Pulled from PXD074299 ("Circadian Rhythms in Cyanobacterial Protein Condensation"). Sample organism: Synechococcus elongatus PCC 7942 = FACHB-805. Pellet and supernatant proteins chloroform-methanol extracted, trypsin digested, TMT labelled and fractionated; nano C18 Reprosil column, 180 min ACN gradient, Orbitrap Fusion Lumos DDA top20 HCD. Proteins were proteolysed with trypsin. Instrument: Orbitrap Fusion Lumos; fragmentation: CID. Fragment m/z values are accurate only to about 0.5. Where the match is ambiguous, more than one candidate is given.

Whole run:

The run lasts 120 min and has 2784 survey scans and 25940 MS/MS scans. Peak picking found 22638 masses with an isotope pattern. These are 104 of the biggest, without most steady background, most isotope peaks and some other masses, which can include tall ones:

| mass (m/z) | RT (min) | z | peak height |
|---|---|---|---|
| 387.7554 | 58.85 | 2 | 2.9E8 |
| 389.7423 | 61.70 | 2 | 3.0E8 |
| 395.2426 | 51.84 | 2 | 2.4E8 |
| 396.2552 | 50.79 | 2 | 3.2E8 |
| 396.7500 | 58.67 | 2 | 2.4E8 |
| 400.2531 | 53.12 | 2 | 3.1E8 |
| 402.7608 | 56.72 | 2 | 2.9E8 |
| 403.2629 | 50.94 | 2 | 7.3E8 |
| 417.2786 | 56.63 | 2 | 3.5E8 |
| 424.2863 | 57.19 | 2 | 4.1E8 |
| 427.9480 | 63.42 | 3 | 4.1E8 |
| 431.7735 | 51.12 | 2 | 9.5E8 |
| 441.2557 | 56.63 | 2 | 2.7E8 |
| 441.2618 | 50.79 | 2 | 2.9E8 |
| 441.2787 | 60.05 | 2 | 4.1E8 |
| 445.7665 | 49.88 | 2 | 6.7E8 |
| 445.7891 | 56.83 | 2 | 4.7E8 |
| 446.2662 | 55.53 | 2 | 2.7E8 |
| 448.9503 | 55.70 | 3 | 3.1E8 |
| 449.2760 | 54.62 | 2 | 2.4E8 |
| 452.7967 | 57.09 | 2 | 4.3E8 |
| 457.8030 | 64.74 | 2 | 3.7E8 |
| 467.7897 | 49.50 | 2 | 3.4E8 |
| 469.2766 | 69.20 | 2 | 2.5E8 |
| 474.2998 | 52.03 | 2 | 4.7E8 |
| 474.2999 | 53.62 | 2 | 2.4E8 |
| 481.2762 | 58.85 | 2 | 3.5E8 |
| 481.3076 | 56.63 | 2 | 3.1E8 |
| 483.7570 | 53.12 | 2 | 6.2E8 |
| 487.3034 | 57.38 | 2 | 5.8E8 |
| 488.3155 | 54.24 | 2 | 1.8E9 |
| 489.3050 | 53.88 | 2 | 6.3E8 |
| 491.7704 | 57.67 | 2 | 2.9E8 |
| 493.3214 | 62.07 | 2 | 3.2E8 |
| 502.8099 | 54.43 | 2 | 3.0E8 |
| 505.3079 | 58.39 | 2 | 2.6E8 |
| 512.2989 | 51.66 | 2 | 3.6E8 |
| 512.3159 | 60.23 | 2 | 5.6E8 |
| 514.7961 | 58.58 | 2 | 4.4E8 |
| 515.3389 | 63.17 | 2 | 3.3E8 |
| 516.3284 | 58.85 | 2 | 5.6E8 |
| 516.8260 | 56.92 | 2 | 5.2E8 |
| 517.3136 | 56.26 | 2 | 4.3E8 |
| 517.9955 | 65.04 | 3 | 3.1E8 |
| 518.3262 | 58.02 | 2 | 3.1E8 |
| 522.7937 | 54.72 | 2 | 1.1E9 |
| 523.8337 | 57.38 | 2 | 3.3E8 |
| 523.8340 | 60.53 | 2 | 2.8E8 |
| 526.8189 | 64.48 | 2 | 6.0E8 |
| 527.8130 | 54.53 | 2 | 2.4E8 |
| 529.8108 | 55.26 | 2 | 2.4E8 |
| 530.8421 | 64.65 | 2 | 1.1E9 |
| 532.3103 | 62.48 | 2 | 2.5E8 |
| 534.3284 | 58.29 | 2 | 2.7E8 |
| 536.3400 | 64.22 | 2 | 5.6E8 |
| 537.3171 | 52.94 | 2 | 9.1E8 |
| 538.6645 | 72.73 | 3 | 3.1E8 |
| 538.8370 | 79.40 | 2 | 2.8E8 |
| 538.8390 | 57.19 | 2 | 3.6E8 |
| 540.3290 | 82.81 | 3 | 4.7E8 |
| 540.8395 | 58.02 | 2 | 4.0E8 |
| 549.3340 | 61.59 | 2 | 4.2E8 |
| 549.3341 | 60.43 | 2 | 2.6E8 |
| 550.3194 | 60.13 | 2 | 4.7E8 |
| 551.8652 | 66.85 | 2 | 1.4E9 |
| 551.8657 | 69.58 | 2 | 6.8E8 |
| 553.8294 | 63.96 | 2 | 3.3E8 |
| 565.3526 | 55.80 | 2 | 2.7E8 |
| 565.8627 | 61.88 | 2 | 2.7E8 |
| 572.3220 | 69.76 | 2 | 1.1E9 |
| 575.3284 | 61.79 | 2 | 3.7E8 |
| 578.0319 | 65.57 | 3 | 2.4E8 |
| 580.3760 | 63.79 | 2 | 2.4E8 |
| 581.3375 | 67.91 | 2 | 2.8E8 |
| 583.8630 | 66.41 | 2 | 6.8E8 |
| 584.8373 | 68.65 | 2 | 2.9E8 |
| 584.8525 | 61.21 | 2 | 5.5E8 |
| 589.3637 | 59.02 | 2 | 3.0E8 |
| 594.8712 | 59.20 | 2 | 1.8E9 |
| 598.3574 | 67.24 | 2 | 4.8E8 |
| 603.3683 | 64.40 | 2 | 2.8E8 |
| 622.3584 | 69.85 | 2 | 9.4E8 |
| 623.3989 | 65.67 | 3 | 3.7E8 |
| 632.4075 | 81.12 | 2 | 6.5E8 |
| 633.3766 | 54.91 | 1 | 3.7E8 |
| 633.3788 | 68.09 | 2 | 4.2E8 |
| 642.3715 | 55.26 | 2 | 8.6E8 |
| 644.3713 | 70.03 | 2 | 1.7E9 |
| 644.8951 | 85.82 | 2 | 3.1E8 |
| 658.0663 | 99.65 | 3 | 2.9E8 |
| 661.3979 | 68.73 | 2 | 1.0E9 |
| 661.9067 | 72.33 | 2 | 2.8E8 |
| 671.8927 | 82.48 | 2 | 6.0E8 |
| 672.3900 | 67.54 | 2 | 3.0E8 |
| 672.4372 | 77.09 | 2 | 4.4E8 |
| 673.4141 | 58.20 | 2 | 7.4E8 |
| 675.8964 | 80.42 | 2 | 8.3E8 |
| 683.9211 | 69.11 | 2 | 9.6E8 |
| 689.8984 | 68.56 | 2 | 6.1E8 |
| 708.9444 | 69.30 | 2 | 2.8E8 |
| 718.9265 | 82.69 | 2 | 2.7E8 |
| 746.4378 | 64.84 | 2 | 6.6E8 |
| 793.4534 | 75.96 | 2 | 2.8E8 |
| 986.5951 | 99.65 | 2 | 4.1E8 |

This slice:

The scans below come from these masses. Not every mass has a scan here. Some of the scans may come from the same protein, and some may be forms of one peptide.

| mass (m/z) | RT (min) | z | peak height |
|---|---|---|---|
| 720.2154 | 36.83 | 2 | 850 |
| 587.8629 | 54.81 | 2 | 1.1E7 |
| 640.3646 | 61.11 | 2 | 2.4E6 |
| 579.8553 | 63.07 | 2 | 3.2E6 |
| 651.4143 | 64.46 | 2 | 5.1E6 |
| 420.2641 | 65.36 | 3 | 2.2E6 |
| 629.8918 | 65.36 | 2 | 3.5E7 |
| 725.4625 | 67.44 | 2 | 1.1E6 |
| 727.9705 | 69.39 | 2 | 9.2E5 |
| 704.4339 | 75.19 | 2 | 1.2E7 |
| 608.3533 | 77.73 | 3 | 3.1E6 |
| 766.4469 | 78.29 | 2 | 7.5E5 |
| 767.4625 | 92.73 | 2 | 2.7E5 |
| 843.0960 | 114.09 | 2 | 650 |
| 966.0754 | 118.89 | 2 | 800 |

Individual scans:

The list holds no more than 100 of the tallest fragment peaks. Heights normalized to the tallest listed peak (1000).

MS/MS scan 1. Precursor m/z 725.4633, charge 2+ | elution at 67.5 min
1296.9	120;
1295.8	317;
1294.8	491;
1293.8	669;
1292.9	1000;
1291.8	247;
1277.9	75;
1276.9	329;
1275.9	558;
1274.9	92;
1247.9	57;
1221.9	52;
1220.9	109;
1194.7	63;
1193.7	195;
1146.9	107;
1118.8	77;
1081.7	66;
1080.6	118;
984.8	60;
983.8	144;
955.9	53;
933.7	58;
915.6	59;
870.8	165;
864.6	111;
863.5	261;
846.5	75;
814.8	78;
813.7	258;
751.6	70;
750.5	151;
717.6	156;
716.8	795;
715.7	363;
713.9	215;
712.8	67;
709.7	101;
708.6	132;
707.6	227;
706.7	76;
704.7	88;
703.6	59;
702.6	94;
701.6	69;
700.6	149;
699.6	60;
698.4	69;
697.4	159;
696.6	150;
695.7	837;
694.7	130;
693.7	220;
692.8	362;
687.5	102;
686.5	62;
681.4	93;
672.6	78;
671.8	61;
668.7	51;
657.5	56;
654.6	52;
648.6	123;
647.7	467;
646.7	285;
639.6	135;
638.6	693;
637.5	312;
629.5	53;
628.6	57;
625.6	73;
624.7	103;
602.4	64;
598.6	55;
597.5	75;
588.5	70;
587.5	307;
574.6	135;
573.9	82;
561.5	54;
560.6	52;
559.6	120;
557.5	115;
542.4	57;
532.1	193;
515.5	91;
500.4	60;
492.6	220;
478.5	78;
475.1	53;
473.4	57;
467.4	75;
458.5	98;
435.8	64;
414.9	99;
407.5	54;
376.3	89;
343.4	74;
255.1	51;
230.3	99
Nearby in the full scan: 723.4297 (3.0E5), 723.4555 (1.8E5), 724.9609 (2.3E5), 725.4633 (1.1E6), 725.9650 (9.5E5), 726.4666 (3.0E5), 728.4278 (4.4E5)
Interpretation: (+229.16)-K(+229.16)LIGLYER
Estimated confidence: 99%
Close rivals: -
Source protein: Transaldolase (tal, Q5N127)
What each peak is: y3 at 467.4, b5++ at 492.6, a1 at 559.6, b1 at 587.5, b1 isotope at 588.5, y5 at 637.5, b7++ at 638.6, a2 at 672.6, b2 at 700.6, b2 isotope at 701.6, precursor-H2O++ at 716.8, y6 at 750.5, y6 isotope at 751.6, b3 at 813.7, b3 isotope at 814.8, y7-NH3 at 846.5, y7 at 863.5, y7 isotope at 864.6, b4 at 870.8, b5 at 983.8, b5 isotope at 984.8, b6 at 1146.9, a7 at 1247.9, b7 at 1275.9, b7 isotope at 1276.9

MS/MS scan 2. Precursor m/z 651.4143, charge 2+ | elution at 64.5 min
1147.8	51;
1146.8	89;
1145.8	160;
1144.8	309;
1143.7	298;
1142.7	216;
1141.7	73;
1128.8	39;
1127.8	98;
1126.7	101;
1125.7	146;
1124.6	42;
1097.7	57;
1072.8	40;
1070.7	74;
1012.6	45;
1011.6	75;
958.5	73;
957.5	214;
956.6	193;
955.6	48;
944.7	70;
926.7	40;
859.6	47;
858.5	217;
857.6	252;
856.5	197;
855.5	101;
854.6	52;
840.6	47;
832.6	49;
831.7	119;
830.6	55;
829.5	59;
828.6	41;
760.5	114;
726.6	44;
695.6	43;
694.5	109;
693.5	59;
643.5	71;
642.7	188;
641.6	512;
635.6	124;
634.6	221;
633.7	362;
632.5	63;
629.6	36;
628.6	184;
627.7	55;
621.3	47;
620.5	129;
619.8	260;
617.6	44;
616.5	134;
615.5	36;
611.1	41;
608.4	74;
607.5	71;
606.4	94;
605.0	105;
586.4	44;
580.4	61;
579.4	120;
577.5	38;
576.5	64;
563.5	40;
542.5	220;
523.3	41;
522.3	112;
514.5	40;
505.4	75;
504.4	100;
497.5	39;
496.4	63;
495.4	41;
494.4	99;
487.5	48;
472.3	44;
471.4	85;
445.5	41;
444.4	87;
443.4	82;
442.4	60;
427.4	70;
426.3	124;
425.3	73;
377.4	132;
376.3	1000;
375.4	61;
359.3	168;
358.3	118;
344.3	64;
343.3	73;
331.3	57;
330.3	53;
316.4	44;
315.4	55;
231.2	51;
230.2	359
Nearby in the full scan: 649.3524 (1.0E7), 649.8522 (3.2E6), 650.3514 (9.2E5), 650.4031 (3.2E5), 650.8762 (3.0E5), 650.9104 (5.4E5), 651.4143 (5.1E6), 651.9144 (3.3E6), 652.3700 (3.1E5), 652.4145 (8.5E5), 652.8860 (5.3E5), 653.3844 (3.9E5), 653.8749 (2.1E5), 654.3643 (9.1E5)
Interpretation: (+229.16)-QLAIAAEK(+229.16)
Estimated confidence: 98%
Close rivals: -
Source protein: Exoribonuclease II (Synpcc7942_1124, Q31P65)
What each peak is: a1 at 330.3, b1 or y1-H2O at 358.3, y1-NH3 at 359.3, y1 at 376.3, y1 isotope at 377.4, a2 at 443.4, b2 at 471.4, a3 at 514.5, b3 at 542.5, y3 at 576.5, b5 at 726.6, y5 at 760.5, y6 at 831.7, y6 isotope at 832.6, y7 at 944.7

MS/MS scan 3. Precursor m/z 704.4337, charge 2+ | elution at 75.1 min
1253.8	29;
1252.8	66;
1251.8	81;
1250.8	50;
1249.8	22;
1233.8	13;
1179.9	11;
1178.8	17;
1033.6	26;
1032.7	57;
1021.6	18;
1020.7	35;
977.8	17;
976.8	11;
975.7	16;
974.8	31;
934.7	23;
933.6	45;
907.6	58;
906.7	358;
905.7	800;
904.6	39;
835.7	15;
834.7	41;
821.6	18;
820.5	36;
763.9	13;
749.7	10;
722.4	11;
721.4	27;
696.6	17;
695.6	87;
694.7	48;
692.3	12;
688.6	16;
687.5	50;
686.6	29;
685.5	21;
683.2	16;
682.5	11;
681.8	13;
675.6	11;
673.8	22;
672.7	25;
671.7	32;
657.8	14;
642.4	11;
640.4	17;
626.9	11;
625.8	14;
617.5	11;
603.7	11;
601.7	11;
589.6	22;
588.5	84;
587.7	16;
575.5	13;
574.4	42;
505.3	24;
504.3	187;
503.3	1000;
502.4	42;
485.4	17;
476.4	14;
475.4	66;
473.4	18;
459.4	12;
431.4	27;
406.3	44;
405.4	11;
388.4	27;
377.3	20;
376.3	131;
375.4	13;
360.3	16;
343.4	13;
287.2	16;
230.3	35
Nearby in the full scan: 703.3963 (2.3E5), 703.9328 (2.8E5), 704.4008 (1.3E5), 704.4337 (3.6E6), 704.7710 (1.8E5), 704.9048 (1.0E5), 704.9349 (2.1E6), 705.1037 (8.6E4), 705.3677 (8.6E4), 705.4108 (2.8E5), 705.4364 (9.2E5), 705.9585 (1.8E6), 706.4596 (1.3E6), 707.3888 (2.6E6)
Interpretation: (+229.16)-GTN(+0.98)AFVLVK(+229.16)
Estimated confidence: 99%
Close rivals: -
Source protein: Large ribosomal subunit protein uL10 (rplJ, Q31QK5)
What each peak is: y1 at 376.3, y1 isotope at 377.3, b2 at 388.4, b3 at 503.3, b3 isotope at 504.3, b4 at 574.4, b4 isotope at 575.5, y3 at 588.5, y3 isotope at 589.6, y4 at 687.5, y4 isotope at 688.6, precursor-H2O++ at 695.6, b5 at 721.4, b5 isotope at 722.4, b6 at 820.5, b6 isotope at 821.6, y5 at 834.7, y5 isotope at 835.7, y6 at 905.7, y6 isotope at 906.7, b7 at 933.6, b7 isotope at 934.7, y7 at 1020.7, y7 isotope at 1021.6, b8 at 1032.7, b8 isotope at 1033.6

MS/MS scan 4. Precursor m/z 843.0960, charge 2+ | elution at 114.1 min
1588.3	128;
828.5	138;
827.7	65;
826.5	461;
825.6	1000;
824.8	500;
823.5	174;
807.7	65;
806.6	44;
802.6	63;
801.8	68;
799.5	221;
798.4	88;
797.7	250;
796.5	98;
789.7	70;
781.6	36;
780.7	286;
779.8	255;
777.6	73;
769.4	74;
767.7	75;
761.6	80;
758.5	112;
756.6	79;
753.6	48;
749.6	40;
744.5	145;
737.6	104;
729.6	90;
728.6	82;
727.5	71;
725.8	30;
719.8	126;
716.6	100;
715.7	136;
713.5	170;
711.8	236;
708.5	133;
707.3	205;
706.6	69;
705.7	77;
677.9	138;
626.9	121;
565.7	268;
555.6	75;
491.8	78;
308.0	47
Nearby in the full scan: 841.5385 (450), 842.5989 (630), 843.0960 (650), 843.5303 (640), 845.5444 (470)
Interpretation: no reliable match

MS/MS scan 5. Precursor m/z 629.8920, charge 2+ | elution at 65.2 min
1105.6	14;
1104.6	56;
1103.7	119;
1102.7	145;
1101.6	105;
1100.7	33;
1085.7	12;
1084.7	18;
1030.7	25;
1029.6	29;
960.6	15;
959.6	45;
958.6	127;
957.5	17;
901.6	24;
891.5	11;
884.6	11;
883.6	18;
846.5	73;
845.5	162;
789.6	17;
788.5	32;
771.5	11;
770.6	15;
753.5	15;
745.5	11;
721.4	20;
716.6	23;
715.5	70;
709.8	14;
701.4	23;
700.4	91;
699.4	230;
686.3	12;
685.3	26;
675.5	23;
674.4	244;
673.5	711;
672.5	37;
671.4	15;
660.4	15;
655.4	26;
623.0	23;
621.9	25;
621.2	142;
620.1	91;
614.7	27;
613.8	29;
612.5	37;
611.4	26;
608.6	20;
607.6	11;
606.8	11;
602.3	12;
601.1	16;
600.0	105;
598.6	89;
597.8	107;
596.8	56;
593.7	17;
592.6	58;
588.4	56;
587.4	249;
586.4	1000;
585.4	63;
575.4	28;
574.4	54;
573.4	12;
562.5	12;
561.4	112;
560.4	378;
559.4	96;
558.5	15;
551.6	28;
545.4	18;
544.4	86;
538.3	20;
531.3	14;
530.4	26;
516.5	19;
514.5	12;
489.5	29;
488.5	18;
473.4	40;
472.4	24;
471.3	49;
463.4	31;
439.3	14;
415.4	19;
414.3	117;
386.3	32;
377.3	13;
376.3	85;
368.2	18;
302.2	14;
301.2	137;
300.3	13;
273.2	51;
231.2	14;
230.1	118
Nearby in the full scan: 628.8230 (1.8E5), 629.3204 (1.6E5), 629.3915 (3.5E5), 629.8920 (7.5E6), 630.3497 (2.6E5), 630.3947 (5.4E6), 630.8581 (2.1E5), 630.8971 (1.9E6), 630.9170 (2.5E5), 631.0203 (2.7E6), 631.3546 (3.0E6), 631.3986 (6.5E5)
Interpretation: (+229.16)-AIGDLPSK(+229.16)
Estimated confidence: 99%
Close rivals: -
Source protein: Large ribosomal subunit protein uL10 (rplJ, Q31QK5)
What each peak is: a1 at 273.2, b1 at 301.2, y1 at 376.3, y1 isotope at 377.3, a2 at 386.3, b2 at 414.3, b2 isotope at 415.4, y2 at 463.4, b3 at 471.3, y3 at 560.4, y3 isotope at 561.4, b4 at 586.4, b4 isotope at 587.4, precursor-H2O++ at 621.2, y4-H2O at 655.4, y4 at 673.5, y4 isotope at 674.4, b5 at 699.4, b5 isotope at 700.4, y5 at 788.5, y5 isotope at 789.6, y6 at 845.5, y6 isotope at 846.5, y7 at 958.6, y7 isotope at 959.6

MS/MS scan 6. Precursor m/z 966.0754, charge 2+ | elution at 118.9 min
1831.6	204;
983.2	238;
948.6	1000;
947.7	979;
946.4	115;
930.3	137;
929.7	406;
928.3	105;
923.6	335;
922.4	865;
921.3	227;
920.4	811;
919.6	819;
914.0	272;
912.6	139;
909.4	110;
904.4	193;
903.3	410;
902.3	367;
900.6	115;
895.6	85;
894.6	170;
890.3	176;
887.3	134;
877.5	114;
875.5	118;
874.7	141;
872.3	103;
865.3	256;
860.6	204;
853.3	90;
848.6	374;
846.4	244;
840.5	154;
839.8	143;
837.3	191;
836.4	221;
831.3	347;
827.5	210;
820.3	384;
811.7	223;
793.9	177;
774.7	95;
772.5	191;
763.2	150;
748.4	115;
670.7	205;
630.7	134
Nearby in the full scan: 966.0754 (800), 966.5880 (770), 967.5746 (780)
Interpretation: not identified

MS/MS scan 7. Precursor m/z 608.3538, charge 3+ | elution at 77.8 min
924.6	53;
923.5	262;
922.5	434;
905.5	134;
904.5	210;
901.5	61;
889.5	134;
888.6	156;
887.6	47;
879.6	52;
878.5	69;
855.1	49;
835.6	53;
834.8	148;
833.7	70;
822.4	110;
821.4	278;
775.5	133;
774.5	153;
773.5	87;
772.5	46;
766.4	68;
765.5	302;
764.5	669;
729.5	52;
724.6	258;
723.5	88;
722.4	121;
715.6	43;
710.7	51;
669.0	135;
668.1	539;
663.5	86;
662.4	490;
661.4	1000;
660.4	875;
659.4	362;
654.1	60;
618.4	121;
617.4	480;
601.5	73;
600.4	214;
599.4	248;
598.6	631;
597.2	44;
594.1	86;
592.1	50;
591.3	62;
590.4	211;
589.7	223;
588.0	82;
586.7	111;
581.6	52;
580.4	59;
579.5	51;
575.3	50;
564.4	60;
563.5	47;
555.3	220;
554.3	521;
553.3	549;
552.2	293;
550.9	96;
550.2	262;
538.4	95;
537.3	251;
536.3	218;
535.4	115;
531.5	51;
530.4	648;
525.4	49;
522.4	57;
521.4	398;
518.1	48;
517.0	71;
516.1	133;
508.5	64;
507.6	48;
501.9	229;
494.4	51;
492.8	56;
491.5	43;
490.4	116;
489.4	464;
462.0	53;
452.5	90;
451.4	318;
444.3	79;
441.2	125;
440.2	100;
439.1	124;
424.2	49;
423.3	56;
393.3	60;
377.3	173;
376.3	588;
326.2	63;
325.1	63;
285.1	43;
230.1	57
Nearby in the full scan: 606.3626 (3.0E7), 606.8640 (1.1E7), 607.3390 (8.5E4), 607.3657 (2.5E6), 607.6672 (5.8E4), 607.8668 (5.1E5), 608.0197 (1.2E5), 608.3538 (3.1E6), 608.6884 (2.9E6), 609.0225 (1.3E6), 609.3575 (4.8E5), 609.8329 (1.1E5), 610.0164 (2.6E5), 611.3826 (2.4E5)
Interpretation: (+229.16)-YTDLVTHFQIK(+229.16)
Estimated confidence: 99%
Close rivals: -
Source protein: Exoribonuclease II (Synpcc7942_1124, Q31P65)
What each peak is: y1 at 376.3, y1 isotope at 377.3, b1 at 393.3, y5++ at 451.4, y2 at 489.4, y2 isotope at 490.4, b2 at 494.4, y6++ at 501.9, b7-H2O++ at 521.4, b7++ at 530.4, y3 at 617.4, y3 isotope at 618.4, b9++ at 668.1, b4 at 722.4, b10++ at 724.6, y4 at 764.5, y4 isotope at 765.5, b5 at 821.4, b5 isotope at 822.4, y5 at 901.5, b6-H2O at 904.5, b6-H2O isotope at 905.5, b6 at 922.5, b6 isotope at 923.5

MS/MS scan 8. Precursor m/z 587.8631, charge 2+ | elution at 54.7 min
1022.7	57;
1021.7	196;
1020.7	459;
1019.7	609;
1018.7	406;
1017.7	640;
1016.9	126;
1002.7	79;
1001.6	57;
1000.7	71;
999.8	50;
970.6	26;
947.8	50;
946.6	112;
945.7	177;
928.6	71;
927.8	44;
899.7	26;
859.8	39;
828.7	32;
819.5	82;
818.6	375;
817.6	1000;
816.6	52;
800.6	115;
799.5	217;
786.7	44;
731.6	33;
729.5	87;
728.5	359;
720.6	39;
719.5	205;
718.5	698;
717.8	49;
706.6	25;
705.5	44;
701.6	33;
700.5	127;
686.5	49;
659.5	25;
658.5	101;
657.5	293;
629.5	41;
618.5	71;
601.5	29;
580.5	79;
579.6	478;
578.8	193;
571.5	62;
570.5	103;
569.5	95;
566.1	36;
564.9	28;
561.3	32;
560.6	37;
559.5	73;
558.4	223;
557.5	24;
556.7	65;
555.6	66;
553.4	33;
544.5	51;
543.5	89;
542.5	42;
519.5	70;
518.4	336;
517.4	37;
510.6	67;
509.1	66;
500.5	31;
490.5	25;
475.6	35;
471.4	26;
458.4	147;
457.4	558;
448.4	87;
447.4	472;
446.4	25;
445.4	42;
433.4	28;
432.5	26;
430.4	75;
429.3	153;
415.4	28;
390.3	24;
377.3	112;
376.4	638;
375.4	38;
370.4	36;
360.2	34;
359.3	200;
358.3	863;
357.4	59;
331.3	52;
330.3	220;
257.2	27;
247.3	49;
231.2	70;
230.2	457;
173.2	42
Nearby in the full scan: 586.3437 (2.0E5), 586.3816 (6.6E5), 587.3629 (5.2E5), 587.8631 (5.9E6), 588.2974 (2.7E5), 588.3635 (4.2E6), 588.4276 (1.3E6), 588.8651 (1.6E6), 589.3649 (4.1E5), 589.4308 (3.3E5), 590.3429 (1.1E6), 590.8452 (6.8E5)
Interpretation: (+229.16)-QVEAAAK(+229.16)
Estimated confidence: 95%
Close rivals: -
Source protein: Long-chain acyl-[acyl-carrier-protein] reductase (Synpcc7942_1594, Q54765)
What each peak is: a1 at 330.3, b1 at 358.3, y1 at 376.4, y1 isotope at 377.3, a2 or y2-H2O at 429.3, y2 at 447.4, y2 isotope at 448.4, b2 at 457.4, b2 isotope at 458.4, y3 at 518.4, y3 isotope at 519.5, a3 at 558.4, b3-NH3 at 569.5, precursor-H2O++ at 578.8, b4 at 657.5, b4 isotope at 658.5, y5-H2O or a5 at 700.5, y5 at 718.5, y5 isotope at 719.5, b5 at 728.5, b5 isotope at 729.5, b6 at 799.5, b6 isotope at 800.6, y6 at 817.6, y6 isotope at 818.6

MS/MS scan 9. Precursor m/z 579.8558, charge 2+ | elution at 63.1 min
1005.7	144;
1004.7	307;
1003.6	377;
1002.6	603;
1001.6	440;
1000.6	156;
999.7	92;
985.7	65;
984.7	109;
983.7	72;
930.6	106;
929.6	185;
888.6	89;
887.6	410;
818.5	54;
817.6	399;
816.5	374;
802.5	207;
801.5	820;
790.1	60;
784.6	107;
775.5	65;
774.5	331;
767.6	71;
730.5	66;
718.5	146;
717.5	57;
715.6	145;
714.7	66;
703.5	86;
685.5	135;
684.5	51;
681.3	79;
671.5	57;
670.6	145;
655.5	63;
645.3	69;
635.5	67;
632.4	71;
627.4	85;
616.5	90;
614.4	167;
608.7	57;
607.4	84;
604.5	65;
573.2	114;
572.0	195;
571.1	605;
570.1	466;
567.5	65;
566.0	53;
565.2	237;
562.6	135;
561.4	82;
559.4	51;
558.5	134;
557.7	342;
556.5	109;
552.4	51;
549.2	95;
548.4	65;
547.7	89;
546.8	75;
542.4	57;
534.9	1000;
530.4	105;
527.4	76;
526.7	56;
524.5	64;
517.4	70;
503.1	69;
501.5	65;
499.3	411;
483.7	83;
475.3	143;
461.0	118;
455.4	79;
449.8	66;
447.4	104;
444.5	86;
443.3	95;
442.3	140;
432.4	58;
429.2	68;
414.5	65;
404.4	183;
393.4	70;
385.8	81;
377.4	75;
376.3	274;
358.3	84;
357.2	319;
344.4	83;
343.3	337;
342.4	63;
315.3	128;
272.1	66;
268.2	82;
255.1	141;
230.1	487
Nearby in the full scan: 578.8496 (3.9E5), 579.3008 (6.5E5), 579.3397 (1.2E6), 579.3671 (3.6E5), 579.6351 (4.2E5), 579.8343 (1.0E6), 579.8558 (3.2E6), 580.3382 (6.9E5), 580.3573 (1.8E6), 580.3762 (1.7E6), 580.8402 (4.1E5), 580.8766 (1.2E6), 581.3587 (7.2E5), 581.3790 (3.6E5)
Interpretation: (+229.16)-LTTSAALPR
Estimated confidence: 99%
Close rivals: -
Source protein: Cell wall hydrolase/autolysin (Synpcc7942_0714, Q31QC3)
What each peak is: y2-NH3 at 255.1, y2 at 272.1, a1 at 315.3, b1 at 343.3, a3 at 517.4, precursor-H2O++ at 571.1, y6 at 614.4, b4 at 632.4, b5 at 703.5, y7 at 715.6, b6 at 774.5, b6 isotope at 775.5, y8 at 816.5, b7 at 887.6, b7 isotope at 888.6, b8 at 984.7, b8 isotope at 985.7

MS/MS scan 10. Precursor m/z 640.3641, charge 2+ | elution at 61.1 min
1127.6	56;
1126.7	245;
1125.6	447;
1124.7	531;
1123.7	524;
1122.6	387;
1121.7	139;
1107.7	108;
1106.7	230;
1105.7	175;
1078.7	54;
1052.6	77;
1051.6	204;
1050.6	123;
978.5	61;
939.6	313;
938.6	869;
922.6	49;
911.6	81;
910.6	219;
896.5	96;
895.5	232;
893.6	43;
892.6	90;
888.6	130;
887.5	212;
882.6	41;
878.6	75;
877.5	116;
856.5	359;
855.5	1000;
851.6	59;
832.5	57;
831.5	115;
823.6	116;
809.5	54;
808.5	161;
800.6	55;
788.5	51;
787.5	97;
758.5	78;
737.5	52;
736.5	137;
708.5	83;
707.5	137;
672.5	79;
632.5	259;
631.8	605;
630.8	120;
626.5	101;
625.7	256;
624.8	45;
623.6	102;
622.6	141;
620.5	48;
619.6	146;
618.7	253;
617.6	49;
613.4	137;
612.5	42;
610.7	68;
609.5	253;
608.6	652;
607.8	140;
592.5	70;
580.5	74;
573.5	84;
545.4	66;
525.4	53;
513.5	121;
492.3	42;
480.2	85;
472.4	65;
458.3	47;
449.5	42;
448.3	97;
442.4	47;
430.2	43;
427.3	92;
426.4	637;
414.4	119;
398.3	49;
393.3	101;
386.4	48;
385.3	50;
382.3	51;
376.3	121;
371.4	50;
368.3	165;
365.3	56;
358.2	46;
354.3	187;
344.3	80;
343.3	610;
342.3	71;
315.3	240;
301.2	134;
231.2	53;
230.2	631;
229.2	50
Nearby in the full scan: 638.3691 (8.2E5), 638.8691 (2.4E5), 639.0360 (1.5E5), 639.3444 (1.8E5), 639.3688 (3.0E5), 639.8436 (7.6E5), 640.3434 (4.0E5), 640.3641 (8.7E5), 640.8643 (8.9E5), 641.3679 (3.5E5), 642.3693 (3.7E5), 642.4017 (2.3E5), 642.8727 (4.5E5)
Interpretation: (+229.16)-YSQVTSPIR
Estimated confidence: 90%
Close rivals: -
Source protein: Exoribonuclease II (Synpcc7942_1124, Q31P65)
What each peak is: a1 at 365.3, y3-NH3 at 368.3, y3 at 385.3, b1 at 393.3, y4 at 472.4, b2 at 480.2, y5 at 573.5, a3 at 580.5, b3 at 608.6, b3 isotope at 609.5, precursor-H2O++ at 631.8, y6 at 672.5, b4 at 707.5, b4 isotope at 708.5, y7 at 800.6, b5 at 808.5, b5 isotope at 809.5, b6-H2O at 877.5, y8 at 887.5, y8 isotope at 888.6, b6 at 895.5, b6 isotope at 896.5, b8 at 1105.7

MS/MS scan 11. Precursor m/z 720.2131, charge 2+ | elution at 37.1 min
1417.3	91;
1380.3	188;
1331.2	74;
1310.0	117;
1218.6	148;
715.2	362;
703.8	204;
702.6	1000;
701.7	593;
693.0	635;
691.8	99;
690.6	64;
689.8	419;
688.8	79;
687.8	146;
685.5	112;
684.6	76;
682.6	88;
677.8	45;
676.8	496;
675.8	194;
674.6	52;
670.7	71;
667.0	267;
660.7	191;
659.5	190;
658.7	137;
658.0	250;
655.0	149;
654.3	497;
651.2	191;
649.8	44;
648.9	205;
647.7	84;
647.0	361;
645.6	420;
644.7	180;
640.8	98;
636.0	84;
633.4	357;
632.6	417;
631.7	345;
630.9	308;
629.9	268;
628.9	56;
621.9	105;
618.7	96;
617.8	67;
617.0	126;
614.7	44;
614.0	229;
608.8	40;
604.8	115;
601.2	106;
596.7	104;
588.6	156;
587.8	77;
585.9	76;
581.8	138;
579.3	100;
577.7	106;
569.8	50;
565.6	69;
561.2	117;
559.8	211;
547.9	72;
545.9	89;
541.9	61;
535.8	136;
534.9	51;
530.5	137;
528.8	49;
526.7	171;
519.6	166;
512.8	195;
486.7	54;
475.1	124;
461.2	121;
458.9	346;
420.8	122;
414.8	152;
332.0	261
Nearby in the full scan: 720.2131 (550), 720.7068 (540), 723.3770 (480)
Interpretation: no reliable match

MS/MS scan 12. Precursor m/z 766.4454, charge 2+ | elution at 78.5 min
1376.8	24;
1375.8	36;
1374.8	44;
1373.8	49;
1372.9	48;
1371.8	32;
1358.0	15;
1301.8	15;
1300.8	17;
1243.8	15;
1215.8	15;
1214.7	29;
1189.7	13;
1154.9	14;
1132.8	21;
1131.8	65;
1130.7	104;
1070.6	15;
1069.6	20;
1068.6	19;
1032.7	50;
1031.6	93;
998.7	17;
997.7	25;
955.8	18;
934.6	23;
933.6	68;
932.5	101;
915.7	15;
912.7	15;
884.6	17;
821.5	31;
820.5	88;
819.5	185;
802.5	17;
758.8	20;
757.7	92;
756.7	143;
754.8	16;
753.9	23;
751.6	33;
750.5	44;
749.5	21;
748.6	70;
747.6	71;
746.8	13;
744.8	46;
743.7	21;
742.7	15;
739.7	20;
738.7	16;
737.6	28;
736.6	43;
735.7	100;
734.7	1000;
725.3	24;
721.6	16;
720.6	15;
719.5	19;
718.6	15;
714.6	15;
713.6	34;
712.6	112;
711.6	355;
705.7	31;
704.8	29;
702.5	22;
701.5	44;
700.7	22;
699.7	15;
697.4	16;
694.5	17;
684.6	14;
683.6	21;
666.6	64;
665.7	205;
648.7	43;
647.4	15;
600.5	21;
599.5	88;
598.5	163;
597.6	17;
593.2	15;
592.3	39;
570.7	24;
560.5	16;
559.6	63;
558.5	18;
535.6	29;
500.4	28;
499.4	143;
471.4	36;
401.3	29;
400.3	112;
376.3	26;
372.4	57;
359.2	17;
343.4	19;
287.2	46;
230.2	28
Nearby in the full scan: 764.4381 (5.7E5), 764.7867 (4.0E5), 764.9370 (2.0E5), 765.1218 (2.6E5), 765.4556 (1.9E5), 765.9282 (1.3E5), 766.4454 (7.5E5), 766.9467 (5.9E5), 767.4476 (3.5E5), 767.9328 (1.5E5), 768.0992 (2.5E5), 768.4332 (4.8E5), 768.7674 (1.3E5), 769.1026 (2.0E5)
Interpretation: no reliable match

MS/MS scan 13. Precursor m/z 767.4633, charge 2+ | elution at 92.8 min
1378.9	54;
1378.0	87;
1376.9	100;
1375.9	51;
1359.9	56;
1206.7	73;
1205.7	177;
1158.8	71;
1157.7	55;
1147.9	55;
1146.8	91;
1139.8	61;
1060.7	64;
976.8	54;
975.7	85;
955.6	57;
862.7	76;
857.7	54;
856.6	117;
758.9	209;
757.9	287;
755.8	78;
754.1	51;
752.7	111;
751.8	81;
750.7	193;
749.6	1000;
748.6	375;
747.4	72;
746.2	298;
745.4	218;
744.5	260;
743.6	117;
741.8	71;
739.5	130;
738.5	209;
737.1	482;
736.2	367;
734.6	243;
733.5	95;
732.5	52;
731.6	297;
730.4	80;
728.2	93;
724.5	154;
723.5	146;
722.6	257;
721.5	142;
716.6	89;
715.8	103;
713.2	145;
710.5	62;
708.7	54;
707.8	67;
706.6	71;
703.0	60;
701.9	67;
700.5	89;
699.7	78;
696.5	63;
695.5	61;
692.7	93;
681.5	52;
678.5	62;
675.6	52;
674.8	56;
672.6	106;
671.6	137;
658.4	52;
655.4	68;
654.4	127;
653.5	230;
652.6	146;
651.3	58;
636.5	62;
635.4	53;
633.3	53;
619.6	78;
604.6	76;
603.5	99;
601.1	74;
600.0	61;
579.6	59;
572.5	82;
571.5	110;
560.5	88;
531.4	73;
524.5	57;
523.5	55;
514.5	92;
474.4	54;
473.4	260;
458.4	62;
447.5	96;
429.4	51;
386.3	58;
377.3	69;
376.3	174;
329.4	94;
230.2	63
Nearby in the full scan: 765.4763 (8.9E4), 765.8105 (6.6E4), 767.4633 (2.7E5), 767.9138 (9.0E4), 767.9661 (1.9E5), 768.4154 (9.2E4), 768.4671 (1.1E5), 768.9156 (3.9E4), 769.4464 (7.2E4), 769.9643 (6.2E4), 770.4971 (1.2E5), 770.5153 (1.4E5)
Interpretation: (+229.16)-VTELALFGSVLR
Estimated confidence: 90%
Close rivals: -
Source protein: Polymerase nucleotidyl transferase domain-containing protein (Synpcc7942_0033, Q31SA4)
What each peak is: b1 at 329.4, y11++ at 603.5, y6 at 678.5, b5 at 743.6, b6 at 856.6, b6 isotope at 857.7, y8 at 862.7, y9 at 975.7, y9 isotope at 976.8, b8 at 1060.7, y11 at 1205.7, y11 isotope at 1206.7, b11 at 1359.9

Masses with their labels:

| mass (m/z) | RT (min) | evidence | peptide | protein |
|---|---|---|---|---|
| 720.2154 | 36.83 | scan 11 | no label | - |
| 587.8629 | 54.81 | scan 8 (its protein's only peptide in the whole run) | (+229.16)-QVEAAAK(+229.16) | Synpcc7942_1594 (rests on one peptide) |
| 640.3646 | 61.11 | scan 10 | (+229.16)-YSQVTSPIR | Exoribonuclease II (Q31P65) |
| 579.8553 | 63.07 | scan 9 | (+229.16)-LTTSAALPR | Cell wall hydrolase/autolysin (Q31QC3) |
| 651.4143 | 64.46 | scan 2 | (+229.16)-QLAIAAEK(+229.16) | Exoribonuclease II (Q31P65) |
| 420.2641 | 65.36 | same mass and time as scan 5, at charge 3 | (+229.16)-AIGDLPSK(+229.16) | rplJ |
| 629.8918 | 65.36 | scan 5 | (+229.16)-AIGDLPSK(+229.16) | rplJ |
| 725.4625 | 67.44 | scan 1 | (+229.16)-K(+229.16)LIGLYER | tal |
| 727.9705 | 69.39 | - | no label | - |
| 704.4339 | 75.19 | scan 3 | (+229.16)-GTN(+0.98)AFVLVK(+229.16) | rplJ |
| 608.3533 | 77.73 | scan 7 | (+229.16)-YTDLVTHFQIK(+229.16) | Exoribonuclease II (Q31P65) |
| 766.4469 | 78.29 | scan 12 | no label | - |
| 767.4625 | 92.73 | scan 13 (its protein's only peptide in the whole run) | (+229.16)-VTELALFGSVLR | Polymerase nucleotidyl transferase domain-containing protein (Q31SA4) (rests on one peptide) |
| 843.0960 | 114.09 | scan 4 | no label | - |
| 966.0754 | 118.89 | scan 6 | no label | - |

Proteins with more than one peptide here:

- Scans 2, 7 and 10: 3 peptides of Exoribonuclease II (Synpcc7942_1124, Q31P65). These scans cover residues 143-150, 531-539 and 541-551 of its 670 residues.
- Scans 3 and 5: 2 peptides of Large ribosomal subunit protein uL10 (rplJ, Q31QK5). These scans cover residues 79-87 and 126-133 of its 175 residues.